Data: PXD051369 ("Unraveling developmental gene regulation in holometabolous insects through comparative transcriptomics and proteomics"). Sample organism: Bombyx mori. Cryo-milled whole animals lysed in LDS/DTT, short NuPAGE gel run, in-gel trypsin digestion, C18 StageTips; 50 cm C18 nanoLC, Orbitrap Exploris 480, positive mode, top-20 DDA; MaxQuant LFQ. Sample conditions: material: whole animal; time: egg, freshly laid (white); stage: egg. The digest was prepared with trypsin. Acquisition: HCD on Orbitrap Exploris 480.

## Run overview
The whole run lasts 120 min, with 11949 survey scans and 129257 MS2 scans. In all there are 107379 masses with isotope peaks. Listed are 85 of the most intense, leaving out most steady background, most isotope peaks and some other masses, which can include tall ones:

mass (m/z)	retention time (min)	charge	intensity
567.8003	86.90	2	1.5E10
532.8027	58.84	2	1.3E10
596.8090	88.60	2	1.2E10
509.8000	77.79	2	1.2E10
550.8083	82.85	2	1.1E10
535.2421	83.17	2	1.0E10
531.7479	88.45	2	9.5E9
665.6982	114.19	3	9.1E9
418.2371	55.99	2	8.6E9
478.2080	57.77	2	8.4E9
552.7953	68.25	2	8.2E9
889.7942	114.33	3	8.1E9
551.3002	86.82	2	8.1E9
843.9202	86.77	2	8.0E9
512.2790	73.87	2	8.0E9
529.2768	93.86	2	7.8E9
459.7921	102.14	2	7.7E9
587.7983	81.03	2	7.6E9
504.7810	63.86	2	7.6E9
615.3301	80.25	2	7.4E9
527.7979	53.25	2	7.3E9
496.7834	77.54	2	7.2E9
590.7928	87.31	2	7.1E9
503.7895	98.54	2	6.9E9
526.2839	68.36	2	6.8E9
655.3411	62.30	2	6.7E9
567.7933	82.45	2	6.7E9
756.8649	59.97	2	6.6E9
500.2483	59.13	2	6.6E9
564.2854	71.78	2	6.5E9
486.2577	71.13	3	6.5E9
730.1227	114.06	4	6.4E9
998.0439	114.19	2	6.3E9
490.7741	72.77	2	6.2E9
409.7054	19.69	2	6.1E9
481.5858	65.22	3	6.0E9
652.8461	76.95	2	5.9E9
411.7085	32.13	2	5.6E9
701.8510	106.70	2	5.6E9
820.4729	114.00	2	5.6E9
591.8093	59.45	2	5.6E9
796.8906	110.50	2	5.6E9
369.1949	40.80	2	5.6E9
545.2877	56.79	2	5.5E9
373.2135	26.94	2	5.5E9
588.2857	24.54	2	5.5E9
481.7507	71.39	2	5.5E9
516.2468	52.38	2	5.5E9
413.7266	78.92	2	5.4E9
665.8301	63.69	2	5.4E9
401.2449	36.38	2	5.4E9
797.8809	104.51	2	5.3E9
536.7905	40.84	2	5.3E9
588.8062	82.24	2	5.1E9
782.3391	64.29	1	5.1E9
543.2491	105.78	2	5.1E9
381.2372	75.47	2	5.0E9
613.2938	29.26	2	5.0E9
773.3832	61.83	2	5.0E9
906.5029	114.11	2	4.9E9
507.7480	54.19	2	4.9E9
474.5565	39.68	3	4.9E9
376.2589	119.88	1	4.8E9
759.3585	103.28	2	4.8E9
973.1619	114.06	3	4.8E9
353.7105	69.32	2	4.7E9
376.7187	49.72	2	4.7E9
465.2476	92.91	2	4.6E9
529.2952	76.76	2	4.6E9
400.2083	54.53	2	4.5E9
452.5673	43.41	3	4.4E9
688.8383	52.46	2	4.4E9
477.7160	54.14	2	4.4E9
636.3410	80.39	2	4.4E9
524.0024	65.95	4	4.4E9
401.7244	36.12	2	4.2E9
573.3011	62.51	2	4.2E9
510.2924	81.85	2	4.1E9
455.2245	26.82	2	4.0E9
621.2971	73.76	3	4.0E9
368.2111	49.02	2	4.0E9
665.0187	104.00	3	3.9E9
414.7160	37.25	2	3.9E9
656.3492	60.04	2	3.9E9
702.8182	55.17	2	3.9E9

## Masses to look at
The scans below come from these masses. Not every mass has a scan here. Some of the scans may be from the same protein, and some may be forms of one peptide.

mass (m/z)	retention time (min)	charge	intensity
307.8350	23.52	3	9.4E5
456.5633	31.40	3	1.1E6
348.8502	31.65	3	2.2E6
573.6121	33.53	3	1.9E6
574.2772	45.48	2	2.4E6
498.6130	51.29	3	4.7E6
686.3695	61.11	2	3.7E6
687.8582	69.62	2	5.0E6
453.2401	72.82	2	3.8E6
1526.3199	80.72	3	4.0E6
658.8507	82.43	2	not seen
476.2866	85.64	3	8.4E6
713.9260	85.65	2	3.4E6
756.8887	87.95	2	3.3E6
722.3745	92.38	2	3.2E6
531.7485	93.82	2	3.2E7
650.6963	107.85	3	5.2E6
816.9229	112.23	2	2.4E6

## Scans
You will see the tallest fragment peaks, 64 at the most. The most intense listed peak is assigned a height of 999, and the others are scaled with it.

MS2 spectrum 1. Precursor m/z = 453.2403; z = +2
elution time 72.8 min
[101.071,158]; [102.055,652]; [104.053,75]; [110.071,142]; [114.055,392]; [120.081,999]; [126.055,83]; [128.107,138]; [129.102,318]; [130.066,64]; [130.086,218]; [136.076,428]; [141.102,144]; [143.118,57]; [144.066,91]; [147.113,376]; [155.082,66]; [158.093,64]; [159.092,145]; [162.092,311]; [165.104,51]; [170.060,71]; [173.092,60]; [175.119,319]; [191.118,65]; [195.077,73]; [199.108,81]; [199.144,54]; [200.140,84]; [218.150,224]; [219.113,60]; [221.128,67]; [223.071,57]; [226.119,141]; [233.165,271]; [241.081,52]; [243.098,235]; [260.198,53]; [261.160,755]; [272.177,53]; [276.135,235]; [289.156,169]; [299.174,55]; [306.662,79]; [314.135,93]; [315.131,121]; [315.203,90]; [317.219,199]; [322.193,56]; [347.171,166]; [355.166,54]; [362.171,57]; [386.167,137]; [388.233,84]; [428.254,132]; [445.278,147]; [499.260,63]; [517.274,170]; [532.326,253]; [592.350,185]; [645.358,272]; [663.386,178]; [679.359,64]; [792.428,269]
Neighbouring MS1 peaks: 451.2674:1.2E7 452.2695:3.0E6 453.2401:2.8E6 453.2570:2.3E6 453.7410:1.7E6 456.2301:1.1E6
Explained peaks:
  147.113 y1 +K
  218.150 y2 +A
  317.219 y3 +V
  445.278 y4 +Q
  592.350 y5 +F
  663.386 y6 +A
  792.428 y7 +E
  114.055 b1 +(+42.01)-A
  243.098 b2 +E
  314.135 b3 +A
  129.102 y1-18
  130.086 y1-17
  200.140 y2-18
  428.254 y4-17
  299.174 QVA internal
  347.171 AFQ internal
  101.071 imm. Q
  102.055 imm. E
  120.081 imm. F
Call: (+42.01)-AEAFQVAK
How sure: very high
Other possibilities: -
From: NADH dehydrogenase [ubiquinone] 1 alpha subcomplex subunit 13 (Q2F619)

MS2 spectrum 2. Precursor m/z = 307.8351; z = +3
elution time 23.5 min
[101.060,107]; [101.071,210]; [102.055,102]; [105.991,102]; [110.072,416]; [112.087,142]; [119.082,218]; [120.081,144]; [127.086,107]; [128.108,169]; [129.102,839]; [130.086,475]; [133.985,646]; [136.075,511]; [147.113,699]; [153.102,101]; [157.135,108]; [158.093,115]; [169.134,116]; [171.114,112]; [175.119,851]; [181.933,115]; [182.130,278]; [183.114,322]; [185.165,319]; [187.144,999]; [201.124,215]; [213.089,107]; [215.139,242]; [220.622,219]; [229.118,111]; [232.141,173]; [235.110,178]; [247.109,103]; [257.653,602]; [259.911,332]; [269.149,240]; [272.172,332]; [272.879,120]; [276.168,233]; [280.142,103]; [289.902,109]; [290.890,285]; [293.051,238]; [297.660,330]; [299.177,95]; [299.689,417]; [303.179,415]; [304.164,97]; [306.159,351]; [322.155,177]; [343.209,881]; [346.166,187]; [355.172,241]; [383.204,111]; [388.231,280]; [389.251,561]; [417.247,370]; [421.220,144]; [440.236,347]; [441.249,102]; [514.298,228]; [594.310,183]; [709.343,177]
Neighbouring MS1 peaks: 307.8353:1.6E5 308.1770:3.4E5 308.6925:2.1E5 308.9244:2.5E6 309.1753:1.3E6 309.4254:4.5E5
Explained peaks:
  175.119 y1 +R
  232.141 y2 +G
  303.179 y3 +A
  440.236 y4 +H
  220.622 y4(2+)
  269.149 y5(2+) +P
  594.310 y6 +G
  297.660 y6(2+)
  709.343 y7 +D
  355.172 y7(2+)
  158.093 y1-17
  346.166 y7-18(2+)
  185.165 a2
  306.159 PHA internal
  110.072 imm. H
  112.087 imm. R-17
Call: VIDGPHAGR
How sure: very high
Other possibilities: -
From: Transcription elongation factor SPT5 (A0A8R2RD82)

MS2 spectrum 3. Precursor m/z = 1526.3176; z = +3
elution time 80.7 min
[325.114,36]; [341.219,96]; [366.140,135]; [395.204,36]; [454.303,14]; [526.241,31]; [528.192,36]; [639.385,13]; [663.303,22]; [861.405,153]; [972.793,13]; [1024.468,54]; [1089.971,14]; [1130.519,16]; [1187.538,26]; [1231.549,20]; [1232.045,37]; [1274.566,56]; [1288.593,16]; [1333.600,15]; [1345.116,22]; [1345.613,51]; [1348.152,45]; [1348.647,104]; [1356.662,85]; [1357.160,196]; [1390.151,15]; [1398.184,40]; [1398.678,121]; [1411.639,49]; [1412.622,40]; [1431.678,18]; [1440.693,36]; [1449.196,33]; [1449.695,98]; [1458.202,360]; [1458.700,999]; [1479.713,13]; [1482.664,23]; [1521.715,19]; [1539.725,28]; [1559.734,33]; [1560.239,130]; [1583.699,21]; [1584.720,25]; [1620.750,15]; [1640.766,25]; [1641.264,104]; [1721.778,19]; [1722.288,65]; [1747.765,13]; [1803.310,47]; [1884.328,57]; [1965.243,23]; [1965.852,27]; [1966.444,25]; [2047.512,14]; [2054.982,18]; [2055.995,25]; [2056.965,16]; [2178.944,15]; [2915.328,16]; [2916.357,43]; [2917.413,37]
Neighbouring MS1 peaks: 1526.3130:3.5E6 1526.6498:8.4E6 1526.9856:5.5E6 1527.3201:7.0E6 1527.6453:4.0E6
Explained peaks: no ion series assigned
Call: not identified

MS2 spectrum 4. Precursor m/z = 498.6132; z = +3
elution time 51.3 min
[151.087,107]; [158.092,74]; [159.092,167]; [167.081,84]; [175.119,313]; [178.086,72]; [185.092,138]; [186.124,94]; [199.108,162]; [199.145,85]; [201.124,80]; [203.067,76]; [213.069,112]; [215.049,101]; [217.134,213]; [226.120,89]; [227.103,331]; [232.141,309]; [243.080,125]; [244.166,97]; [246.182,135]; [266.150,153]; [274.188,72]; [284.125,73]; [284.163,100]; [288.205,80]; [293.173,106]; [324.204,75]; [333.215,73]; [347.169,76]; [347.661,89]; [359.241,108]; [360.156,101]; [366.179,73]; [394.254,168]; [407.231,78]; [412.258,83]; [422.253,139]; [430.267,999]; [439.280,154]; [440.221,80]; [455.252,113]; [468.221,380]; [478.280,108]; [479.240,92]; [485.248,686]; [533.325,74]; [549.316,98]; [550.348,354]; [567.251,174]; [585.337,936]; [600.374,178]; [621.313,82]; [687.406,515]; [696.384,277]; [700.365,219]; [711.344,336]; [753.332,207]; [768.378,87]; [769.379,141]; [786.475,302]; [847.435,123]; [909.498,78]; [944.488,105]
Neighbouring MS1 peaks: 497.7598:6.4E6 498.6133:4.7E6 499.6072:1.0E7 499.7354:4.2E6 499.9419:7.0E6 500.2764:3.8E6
Explained peaks:
  175.119 y1 +R
  288.205 y2 +I
  359.241 y3 +A
  585.337 y5 +PE
  293.173 y5(2+)
  700.365 y6 +D
  847.435 y7 +F
  944.488 y8 +P
  422.253 b4
  550.348 b5 +K
  324.204 b6(2+) +P
  909.498 b8 +FD
  455.252 b8(2+)
  158.092 y1-17
  533.325 b5-17
  266.150 PPA internal
  360.156 PFD internal
Call: RPPAKPFDPEAIR
How sure: very high
Other possibilities: -
From: Transcription elongation factor SPT5 (A0A8R2RD82)

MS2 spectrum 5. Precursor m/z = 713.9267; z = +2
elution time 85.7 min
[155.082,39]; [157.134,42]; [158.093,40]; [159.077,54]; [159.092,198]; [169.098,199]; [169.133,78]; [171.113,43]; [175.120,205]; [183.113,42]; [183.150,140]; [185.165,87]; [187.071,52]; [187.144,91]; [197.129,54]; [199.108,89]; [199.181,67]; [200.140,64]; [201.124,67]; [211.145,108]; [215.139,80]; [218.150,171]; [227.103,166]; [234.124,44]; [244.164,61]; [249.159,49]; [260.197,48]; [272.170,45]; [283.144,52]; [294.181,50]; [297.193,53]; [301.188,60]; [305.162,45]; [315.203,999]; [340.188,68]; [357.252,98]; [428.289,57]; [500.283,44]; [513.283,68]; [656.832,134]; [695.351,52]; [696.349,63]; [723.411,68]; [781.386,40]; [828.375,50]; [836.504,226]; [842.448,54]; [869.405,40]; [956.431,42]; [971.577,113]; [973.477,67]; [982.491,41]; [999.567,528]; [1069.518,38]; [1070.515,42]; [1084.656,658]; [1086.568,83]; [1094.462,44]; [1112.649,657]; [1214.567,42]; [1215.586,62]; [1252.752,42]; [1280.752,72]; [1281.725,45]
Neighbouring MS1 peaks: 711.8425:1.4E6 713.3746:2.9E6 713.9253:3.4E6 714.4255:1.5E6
Explained peaks:
  218.150 y2 +AK
  315.203 y3 +P
  428.289 y4 +I
  187.071 b2 +DA
  513.283 b5 +IGR
  723.411 b7 +PI
  836.504 b8 +I
  999.567 b9 +Y
  500.283 b9(2+)
  1112.649 b10 +I
  1280.752 b12 +PA
  200.140 y2-18
  201.124 y2-17
  297.193 y3-18
  159.077 a2
  971.577 a9
  1084.656 a10
  1252.752 a12
  169.098 PA internal
  171.113 IG internal
  183.150 PI-28 internal
  211.145 PI internal
Call: DAIGRPIIYIPAK
How sure: very high
Other possibilities: -
From: CRAL-TRIO domain-containing protein (A0A8R2R2K7)

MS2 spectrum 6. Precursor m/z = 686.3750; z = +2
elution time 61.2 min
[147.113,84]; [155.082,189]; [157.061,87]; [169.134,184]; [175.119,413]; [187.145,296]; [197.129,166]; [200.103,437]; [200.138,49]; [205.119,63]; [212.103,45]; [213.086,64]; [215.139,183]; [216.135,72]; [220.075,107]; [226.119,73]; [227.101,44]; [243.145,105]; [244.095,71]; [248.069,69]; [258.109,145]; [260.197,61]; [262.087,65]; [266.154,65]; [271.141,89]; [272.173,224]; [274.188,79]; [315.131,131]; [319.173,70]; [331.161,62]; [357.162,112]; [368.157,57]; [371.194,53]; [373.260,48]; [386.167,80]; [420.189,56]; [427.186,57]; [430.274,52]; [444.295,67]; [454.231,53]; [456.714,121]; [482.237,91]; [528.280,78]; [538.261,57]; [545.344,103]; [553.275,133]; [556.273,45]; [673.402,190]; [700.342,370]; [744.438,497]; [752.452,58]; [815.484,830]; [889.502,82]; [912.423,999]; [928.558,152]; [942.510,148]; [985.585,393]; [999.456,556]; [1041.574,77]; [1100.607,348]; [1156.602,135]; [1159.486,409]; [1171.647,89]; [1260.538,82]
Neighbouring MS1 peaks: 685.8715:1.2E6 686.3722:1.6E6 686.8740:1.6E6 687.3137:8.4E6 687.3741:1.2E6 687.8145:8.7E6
Explained peaks:
  175.119 y1 +R
  274.188 y2 +V
  373.260 y3 +V
  444.295 y4 +A
  545.344 y5 +T
  673.402 y6 +Q
  744.438 y7 +A
  815.484 y8 +A
  928.558 y9 +L
  985.585 y10 +G
  1100.607 y11 +D
  1171.647 y12 +A
  200.103 b3 +AGA
  271.141 b4 +A
  386.167 b5 +D
  556.273 b7 +GL
  368.157 b5-18
  538.261 b7-18
  243.145 a4
  528.280 a7
  244.095 ADG internal
  258.109 AAD internal
  315.131 GAAD internal
Call: AGAADGLAAQTAVVR via the M+1 peak
How sure: very high
Other possibilities: -
From: Transcription elongation factor SPT5 (A0A8R2RD82)

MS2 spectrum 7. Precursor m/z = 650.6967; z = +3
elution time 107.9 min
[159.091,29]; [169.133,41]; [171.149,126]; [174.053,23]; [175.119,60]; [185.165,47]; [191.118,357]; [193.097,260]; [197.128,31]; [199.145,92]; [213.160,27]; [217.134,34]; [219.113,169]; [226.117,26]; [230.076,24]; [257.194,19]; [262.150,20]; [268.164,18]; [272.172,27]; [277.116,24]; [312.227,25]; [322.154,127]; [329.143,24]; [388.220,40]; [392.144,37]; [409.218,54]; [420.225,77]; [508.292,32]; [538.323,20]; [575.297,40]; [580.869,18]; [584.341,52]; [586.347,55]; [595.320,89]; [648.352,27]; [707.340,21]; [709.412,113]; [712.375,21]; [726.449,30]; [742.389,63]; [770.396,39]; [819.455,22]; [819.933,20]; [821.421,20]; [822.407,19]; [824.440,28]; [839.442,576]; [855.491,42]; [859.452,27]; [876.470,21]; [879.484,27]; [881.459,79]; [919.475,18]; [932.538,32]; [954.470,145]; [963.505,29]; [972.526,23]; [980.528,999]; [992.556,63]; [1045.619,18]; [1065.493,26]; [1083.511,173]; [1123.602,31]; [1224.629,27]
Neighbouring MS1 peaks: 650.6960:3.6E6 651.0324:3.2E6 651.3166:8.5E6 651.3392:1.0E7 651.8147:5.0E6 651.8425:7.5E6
Explained peaks:
  175.119 y1 +R
  272.172 y2 +P
  855.491 y7
  992.556 y8 +H
  1123.602 y9 +M
  770.396 y13(2+)
  819.933 y14(2+) +V
  876.470 y15(2+) +L
  199.145 b2 +VV
  312.227 b3 +L
  726.449 b7
  1224.629 b11
  879.484 b16-18(2+)
  171.149 a2
Call: VVLVSDLTMHELEVLPR
How sure: very high
Other possibilities: -
From: Transcription elongation factor SPT5 (A0A8R2RD82)
Further peaks fit a co-eluting peptide: AFEDPFSVFSR (2+), giving b2 219.113, y2 262.150, y3 409.218, y4 508.292, y5 595.320, y6 742.389, y7 839.442, y8 954.470, y9 1083.511

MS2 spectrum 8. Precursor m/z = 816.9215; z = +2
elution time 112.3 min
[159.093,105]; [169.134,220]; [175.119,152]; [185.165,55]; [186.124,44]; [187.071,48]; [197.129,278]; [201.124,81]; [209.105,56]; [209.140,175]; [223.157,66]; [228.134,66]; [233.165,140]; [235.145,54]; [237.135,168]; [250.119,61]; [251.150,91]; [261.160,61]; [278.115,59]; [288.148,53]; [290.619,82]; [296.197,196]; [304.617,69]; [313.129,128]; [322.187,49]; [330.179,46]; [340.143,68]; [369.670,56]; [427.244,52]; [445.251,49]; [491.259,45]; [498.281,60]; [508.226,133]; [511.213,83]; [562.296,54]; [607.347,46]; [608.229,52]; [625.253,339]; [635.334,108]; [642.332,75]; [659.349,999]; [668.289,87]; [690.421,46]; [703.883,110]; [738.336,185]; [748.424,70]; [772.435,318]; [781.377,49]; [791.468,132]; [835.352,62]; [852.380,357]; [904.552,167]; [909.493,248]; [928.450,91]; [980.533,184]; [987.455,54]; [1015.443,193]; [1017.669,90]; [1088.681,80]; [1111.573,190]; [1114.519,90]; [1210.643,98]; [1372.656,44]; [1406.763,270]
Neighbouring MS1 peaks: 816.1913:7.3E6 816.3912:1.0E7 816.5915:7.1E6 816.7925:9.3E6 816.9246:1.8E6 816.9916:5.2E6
Explained peaks:
  175.119 y1 +R
  690.421 y6
  791.468 y7 +T
  904.552 y8 +L
  1088.681 y10 +AL
  187.071 b2 +DA
Call: DANDEALLTSLLTTR
How sure: high
Other possibilities: -
From: SAM domain-containing protein (A0A8R1WH52)

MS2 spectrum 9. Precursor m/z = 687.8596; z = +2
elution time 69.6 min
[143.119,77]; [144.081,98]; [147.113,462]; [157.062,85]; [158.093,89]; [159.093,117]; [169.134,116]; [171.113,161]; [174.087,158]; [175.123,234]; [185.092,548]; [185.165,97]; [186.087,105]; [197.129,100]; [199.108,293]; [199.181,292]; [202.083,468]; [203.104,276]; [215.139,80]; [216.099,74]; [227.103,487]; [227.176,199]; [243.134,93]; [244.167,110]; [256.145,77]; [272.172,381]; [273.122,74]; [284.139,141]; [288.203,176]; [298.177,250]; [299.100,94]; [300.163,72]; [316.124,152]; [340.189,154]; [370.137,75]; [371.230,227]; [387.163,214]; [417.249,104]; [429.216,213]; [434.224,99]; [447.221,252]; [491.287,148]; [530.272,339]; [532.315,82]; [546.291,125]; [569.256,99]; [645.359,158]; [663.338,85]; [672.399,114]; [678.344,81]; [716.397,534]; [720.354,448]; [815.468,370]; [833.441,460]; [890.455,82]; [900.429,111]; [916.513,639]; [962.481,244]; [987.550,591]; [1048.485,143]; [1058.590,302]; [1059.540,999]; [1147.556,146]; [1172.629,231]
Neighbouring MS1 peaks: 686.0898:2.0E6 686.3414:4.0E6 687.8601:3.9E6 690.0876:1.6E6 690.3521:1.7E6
Explained peaks:
  147.113 y1 +K
  491.287 y5
  663.338 y7 +GD
  720.354 y8 +G
  833.441 y9 +L
  962.481 y10 +E
  1059.540 y11 +P
  530.272 y11(2+)
  1172.629 y12 +L
  203.104 b2 +TT
  185.092 b2-18
  298.177 b3-18
  340.189 LPE internal
  569.256 PELGGD internal
Call: TTLPELGGDASSVK
How sure: very high
Other possibilities: -
From: Talin-1 (A0A8R2M506)
Further peaks fit a co-eluting peptide: NSNAATVAVEELR (2+), giving b2 202.083, y2 288.203, b3 316.124, b4 387.163, y3 417.249, y4 546.291, y5 645.359, y6 716.397, y7 815.468, y8 916.513, y9 987.550, y10 1058.590

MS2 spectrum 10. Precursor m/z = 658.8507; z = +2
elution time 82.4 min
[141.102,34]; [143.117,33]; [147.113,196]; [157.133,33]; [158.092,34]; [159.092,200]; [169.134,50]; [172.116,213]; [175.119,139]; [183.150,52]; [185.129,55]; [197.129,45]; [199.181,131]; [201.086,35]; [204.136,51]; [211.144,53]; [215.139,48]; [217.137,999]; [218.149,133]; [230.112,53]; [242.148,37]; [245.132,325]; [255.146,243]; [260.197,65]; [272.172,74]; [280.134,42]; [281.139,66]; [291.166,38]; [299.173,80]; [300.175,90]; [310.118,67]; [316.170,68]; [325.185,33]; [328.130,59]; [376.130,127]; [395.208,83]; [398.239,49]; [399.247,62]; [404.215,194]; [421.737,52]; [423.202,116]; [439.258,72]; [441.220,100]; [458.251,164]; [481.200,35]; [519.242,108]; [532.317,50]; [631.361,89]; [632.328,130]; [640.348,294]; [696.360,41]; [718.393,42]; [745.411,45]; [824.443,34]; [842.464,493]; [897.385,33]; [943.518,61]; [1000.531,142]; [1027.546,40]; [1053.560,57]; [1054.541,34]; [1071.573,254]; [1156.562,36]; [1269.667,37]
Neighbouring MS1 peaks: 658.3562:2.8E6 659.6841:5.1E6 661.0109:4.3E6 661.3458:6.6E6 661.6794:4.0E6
Explained peaks:
  147.113 y1 +K
  404.215 y4 +GAE
  519.242 y5 +D
  632.328 y6 +L
  745.411 y7 +L
  842.464 y8 +P
  421.737 y8(2+)
  943.518 y9 +T
  1000.531 y10 +G
  1071.573 y11 +A
  245.132 b2 +ML
  316.170 b3 +A
  1053.560 y11-18
  1054.541 y11-17
  217.137 a2
  157.133 LA-28 internal
  183.150 PL-28 internal
  185.129 LA internal
  201.086 AE internal
  211.144 PL internal
  230.112 AGT internal
  242.148 LAG internal
  439.258 PLLD internal
Call: MLAGTPLLDGAEK via the M+1 peak
How sure: very high
Other possibilities: -
From: Pseudouridine-5'-phosphatase (A0A8R2ANG6)

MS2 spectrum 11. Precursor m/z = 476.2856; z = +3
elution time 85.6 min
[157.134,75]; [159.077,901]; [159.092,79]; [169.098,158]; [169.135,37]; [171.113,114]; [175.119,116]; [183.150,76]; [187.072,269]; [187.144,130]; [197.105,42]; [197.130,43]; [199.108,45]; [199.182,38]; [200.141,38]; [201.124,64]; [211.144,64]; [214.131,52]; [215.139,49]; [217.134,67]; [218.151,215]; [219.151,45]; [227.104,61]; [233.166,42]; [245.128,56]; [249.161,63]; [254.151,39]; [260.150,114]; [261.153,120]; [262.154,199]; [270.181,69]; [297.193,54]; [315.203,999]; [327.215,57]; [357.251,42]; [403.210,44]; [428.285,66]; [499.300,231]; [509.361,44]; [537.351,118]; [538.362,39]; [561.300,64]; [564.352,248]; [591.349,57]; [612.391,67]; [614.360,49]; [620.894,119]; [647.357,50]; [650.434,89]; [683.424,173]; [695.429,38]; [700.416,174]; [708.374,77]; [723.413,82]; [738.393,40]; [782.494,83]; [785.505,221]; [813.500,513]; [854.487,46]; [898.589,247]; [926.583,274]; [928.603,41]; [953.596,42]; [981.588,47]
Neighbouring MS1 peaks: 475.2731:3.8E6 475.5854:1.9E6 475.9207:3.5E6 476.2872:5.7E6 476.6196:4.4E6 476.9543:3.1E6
The same neutral mass as scan 5, at another charge and at about the same time. The peaks in common include scan 5's b2, b7, y2, y3 and y4.
Explained peaks:
  218.151 y2 +AK
  315.203 y3 +P
  428.285 y4 +I
  591.349 y5 +Y
  564.352 y10(2+)
  620.894 y11(2+) +I
  187.072 b2 +DA
  723.413 b7
  200.141 y2-18
  201.124 y2-17
  297.193 y3-18
  159.077 a2
  327.215 IGR internal
Call: DAIGRPIIYIPAK
How sure: very high
Other possibilities: -
From: CRAL-TRIO domain-containing protein (A0A8R2R2K7)

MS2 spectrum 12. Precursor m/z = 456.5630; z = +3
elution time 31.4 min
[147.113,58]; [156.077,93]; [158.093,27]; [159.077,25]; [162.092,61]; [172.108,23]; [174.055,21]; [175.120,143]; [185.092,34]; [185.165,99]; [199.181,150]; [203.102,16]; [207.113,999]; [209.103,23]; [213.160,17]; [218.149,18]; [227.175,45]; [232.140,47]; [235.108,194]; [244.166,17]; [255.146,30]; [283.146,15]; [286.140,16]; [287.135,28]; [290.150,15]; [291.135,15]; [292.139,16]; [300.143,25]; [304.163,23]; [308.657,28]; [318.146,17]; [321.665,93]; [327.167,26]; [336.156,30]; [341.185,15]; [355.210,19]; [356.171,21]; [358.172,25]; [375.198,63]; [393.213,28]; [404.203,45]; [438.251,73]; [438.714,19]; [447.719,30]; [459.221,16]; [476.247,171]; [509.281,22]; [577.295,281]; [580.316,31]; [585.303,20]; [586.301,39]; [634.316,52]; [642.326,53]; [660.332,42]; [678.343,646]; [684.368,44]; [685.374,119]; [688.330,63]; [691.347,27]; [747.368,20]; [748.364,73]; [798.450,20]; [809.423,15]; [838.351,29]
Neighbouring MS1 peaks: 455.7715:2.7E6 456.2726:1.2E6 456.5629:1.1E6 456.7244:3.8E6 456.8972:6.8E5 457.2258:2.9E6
Explained peaks:
  147.113 y1 +K
  438.251 y4 +PGH
  509.281 y5 +A
  255.146 y5(2+)
  580.316 y6 +A
  809.423 y8 +TQ
  213.160 b2 +LV
  691.347 y7-17
  185.165 a2
Call: LVDAC(+57.02)TQAAPGHK
How sure: high
Other possibilities: -
From: Talin-1 (A0A8R2M506)

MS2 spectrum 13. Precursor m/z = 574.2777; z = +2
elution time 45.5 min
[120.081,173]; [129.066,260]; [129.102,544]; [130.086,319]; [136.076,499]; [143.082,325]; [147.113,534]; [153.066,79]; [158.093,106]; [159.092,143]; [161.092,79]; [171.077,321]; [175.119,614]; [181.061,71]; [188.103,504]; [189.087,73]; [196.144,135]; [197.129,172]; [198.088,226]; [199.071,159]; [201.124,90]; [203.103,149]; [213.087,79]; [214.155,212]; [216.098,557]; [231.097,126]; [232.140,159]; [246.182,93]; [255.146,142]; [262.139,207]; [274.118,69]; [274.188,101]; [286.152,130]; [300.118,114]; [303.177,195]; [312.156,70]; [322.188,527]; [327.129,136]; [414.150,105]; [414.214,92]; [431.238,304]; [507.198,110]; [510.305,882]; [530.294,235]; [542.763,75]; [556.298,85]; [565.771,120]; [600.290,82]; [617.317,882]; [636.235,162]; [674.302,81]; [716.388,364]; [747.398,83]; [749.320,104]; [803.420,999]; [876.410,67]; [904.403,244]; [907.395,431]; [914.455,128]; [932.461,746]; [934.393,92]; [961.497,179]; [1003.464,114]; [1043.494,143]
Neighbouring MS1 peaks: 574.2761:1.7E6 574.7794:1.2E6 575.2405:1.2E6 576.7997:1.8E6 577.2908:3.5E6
Explained peaks:
  175.119 y1 +R
  303.177 y2 +Q
  431.238 y3 +Q
  617.317 y4 +W
  716.388 y5 +V
  803.420 y6 +S
  932.461 y7 +E
  216.098 b2 +NT
  158.093 y1-17
  286.152 y2-17
  414.214 y3-17
  600.290 y4-17
  914.455 y7-18
  198.088 b2-18
  199.071 b2-17
  327.129 b3-18
  188.103 a2
  565.771 parent-17(2+)
  203.103 TE-28 internal
  213.087 TE-18 internal
  231.097 TE internal
  159.092 imm. W
Call: NTESVWQQR
How sure: very high
Other possibilities: -
From: SAM domain-containing protein (A0A8R1WH52)

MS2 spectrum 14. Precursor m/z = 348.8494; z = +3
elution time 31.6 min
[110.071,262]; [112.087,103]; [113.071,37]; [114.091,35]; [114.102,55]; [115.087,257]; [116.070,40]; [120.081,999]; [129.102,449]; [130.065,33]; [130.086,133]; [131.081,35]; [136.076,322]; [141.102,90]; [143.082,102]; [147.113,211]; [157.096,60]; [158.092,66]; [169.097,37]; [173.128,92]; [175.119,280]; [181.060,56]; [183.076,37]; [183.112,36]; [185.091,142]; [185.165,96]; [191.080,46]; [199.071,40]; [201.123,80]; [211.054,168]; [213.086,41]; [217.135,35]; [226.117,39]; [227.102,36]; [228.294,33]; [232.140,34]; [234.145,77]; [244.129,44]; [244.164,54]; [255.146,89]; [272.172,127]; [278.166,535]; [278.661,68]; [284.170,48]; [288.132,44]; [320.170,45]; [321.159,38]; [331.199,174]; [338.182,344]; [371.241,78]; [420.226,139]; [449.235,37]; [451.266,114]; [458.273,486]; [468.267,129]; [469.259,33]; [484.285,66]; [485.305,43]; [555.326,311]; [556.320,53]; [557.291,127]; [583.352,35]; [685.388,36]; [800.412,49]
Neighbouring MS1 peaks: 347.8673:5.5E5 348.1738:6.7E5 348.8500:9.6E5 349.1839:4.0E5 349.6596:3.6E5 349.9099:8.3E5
Explained peaks:
  147.113 y1 +K
  234.145 y2 +S
  331.199 y3 +P
  557.291 y5 +PE
  685.388 y6 +K
  800.412 y7 +D
  449.235 y8(2+) +P
  129.102 y1-18
  130.086 y1-17
  157.096 y3-18(2+)
  217.135 a2
  120.081 imm. F
Call: FPDKPEPSK
How sure: high
Other possibilities: -
From: Pseudouridine-5'-phosphatase (A0A8R2ANG6)

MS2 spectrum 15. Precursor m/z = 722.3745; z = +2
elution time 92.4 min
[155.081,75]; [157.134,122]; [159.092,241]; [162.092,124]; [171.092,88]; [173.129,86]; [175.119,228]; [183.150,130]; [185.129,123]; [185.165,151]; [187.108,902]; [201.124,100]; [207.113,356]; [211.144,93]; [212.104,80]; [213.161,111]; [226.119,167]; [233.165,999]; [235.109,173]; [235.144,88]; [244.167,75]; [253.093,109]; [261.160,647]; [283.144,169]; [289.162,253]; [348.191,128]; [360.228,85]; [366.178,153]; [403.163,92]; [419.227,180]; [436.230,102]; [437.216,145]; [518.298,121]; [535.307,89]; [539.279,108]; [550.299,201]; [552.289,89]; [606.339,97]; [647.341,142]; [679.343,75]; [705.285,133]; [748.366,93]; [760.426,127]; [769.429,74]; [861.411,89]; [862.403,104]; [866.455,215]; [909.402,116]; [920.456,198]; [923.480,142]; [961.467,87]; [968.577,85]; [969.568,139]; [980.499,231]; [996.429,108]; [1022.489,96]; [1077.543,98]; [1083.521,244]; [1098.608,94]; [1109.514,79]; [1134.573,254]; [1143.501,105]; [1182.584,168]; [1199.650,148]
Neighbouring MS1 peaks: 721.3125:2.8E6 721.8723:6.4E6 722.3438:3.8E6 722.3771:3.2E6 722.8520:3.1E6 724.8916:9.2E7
Explained peaks:
  348.191 y3 +SNK
  419.227 y4 +A
  518.298 y5 +V
  647.341 y6 +E
  760.426 y7 +L
  920.456 y8 +C(+57.02)
  1083.521 y9 +Y
  261.160 b2 +FI
  360.228 b3 +V
  1182.584 b10
  1077.543 b9-18
  233.165 a2
Call: FIVYC(+57.02)LEVASNK via the M+1 peak
How sure: very high
Other possibilities: -
From: CRAL-TRIO domain-containing protein (A0A8R2R2K7)

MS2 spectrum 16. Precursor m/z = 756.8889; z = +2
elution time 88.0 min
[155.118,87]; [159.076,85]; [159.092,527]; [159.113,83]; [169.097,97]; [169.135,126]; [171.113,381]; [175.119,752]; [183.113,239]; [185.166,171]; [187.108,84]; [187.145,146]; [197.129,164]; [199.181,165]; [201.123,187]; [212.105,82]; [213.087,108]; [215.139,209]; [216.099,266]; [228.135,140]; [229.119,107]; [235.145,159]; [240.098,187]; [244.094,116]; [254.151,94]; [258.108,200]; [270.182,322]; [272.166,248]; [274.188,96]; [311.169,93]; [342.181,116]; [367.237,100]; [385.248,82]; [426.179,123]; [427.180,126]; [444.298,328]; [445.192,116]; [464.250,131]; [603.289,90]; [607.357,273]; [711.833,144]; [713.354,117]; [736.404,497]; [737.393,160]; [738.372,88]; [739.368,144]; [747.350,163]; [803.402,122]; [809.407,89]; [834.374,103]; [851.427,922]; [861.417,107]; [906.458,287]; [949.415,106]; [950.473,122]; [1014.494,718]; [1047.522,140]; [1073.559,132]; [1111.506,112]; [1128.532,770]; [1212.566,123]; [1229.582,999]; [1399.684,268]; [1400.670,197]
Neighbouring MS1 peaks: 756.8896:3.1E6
Explained peaks:
  175.119 y1 +R
  274.188 y2 +V
  444.298 y4 +GL
  607.357 y5 +Y
  736.404 y6 +E
  851.427 y7 +D
  1014.494 y8 +Y
  1128.532 y9 +N
  1229.582 y10 +T
  1399.684 y12 +GI
  171.113 b2 +IG
  385.248 b4 +IT
  1111.506 y9-17
  1212.566 y10-17
  367.237 b4-18
  187.145 IT-28 internal
  197.129 IT-18 internal
  215.139 IT internal
  216.099 TN internal
  270.182 GLV internal
Call: IGITNYDEYGLVR
How sure: very high
Other possibilities: -
From: Talin-1 (A0A8R2M506)

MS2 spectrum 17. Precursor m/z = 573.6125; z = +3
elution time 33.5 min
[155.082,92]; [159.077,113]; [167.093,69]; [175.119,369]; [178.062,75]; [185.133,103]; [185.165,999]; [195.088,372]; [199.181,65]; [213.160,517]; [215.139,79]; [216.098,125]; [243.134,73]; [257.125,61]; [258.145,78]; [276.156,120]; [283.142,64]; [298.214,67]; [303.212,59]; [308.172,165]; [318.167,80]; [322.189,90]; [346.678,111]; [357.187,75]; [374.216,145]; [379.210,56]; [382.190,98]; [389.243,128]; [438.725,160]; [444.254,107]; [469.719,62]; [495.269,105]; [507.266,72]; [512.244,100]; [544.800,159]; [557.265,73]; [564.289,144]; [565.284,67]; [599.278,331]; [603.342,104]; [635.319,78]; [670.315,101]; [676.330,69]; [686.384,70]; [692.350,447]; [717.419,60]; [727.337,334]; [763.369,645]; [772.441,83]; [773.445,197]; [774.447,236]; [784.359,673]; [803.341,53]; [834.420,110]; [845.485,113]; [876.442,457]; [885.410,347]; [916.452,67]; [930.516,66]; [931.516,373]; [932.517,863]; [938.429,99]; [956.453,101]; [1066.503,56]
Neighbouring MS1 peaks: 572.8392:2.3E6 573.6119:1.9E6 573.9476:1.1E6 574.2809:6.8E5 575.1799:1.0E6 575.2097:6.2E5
Explained peaks:
  175.119 y1 +R
  512.244 y4 +SYS
  599.278 y5 +S
  670.315 y6 +A
  727.337 y7 +G
  784.359 y8 +G
  885.410 y9 +T
  956.453 y10 +A
  195.088 b2 +GH
  308.172 b3 +I
  379.210 b4 +A
  507.266 b6 +GA
  564.289 b7 +G
  635.319 b8 +A
  318.167 b8(2+)
  692.350 b9 +G
  346.678 b9(2+)
  382.190 b10(2+) +A
  834.420 b11 +A
  938.429 y10-18
  469.719 y10-18(2+)
  1066.503 y12-18
  167.093 a2
  216.098 TGG internal
  257.125 AGAG internal
  322.189 HIA internal
Call: GHIAGAGAGAATGGASSYSR
How sure: very high
Other possibilities: -
From: Transcription elongation factor SPT5 (A0A8R2RD82)

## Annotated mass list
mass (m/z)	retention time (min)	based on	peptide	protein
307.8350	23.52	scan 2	VIDGPHAGR	Transcription elongation factor SPT5 (A0A8R2RD82)
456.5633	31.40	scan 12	LVDAC(+57.02)TQAAPGHK	Talin-1 (A0A8R2M506)
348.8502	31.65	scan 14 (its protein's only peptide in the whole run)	FPDKPEPSK	Pseudouridine-5'-phosphatase (A0A8R2ANG6) (rests on one peptide)
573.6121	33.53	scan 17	GHIAGAGAGAATGGASSYSR	Transcription elongation factor SPT5 (A0A8R2RD82)
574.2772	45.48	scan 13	NTESVWQQR	SAM domain-containing protein (A0A8R1WH52)
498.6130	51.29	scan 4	RPPAKPFDPEAIR	Transcription elongation factor SPT5 (A0A8R2RD82)
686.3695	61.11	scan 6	AGAADGLAAQTAVVR via the M+1 peak	Transcription elongation factor SPT5 (A0A8R2RD82)
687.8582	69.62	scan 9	TTLPELGGDASSVK	Talin-1 (A0A8R2M506)
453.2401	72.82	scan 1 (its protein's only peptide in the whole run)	(+42.01)-AEAFQVAK	NADH dehydrogenase [ubiquinone] 1 alpha subcomplex subunit 13 (Q2F619) (rests on one peptide)
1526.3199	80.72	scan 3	no label	-
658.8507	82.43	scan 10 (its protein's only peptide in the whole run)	MLAGTPLLDGAEK via the M+1 peak	Pseudouridine-5'-phosphatase (A0A8R2ANG6) (rests on one peptide)
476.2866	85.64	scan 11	DAIGRPIIYIPAK	CRAL-TRIO domain-containing protein (A0A8R2R2K7)
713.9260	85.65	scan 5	DAIGRPIIYIPAK	CRAL-TRIO domain-containing protein (A0A8R2R2K7)
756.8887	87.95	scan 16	IGITNYDEYGLVR	Talin-1 (A0A8R2M506)
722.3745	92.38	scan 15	FIVYC(+57.02)LEVASNK via the M+1 peak	CRAL-TRIO domain-containing protein (A0A8R2R2K7)
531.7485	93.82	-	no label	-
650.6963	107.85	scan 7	VVLVSDLTMHELEVLPR	Transcription elongation factor SPT5 (A0A8R2RD82)
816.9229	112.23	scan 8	DANDEALLTSLLTTR	SAM domain-containing protein (A0A8R1WH52)

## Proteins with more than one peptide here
- Scans 2, 4, 6, 7 and 17: 5 peptides of Transcription elongation factor SPT5 (A0A8R2RD82). These scans cover residues 391-403, 558-574, 660-668, 804-823 and 951-965 of its 1045 residues.
- Scans 5, 11 and 15: 2 peptides of CRAL-TRIO domain-containing protein (A0A8R2R2K7). These scans cover residues 90-102 and 117-128 of its 224 residues.
- Scans 8 and 13: 2 peptides of SAM domain-containing protein (A0A8R1WH52). These scans cover residues 63-77 and 172-180 of its 592 residues.
- Scans 9, 12 and 16: 3 peptides of Talin-1 (A0A8R2M506). These scans cover residues 122-134, 539-552 and 1360-1372 of its 3601 residues.
- Scans 10 and 14: 2 peptides of Pseudouridine-5'-phosphatase (A0A8R2ANG6). These scans cover residues 106-118 and 184-192 of its 249 residues.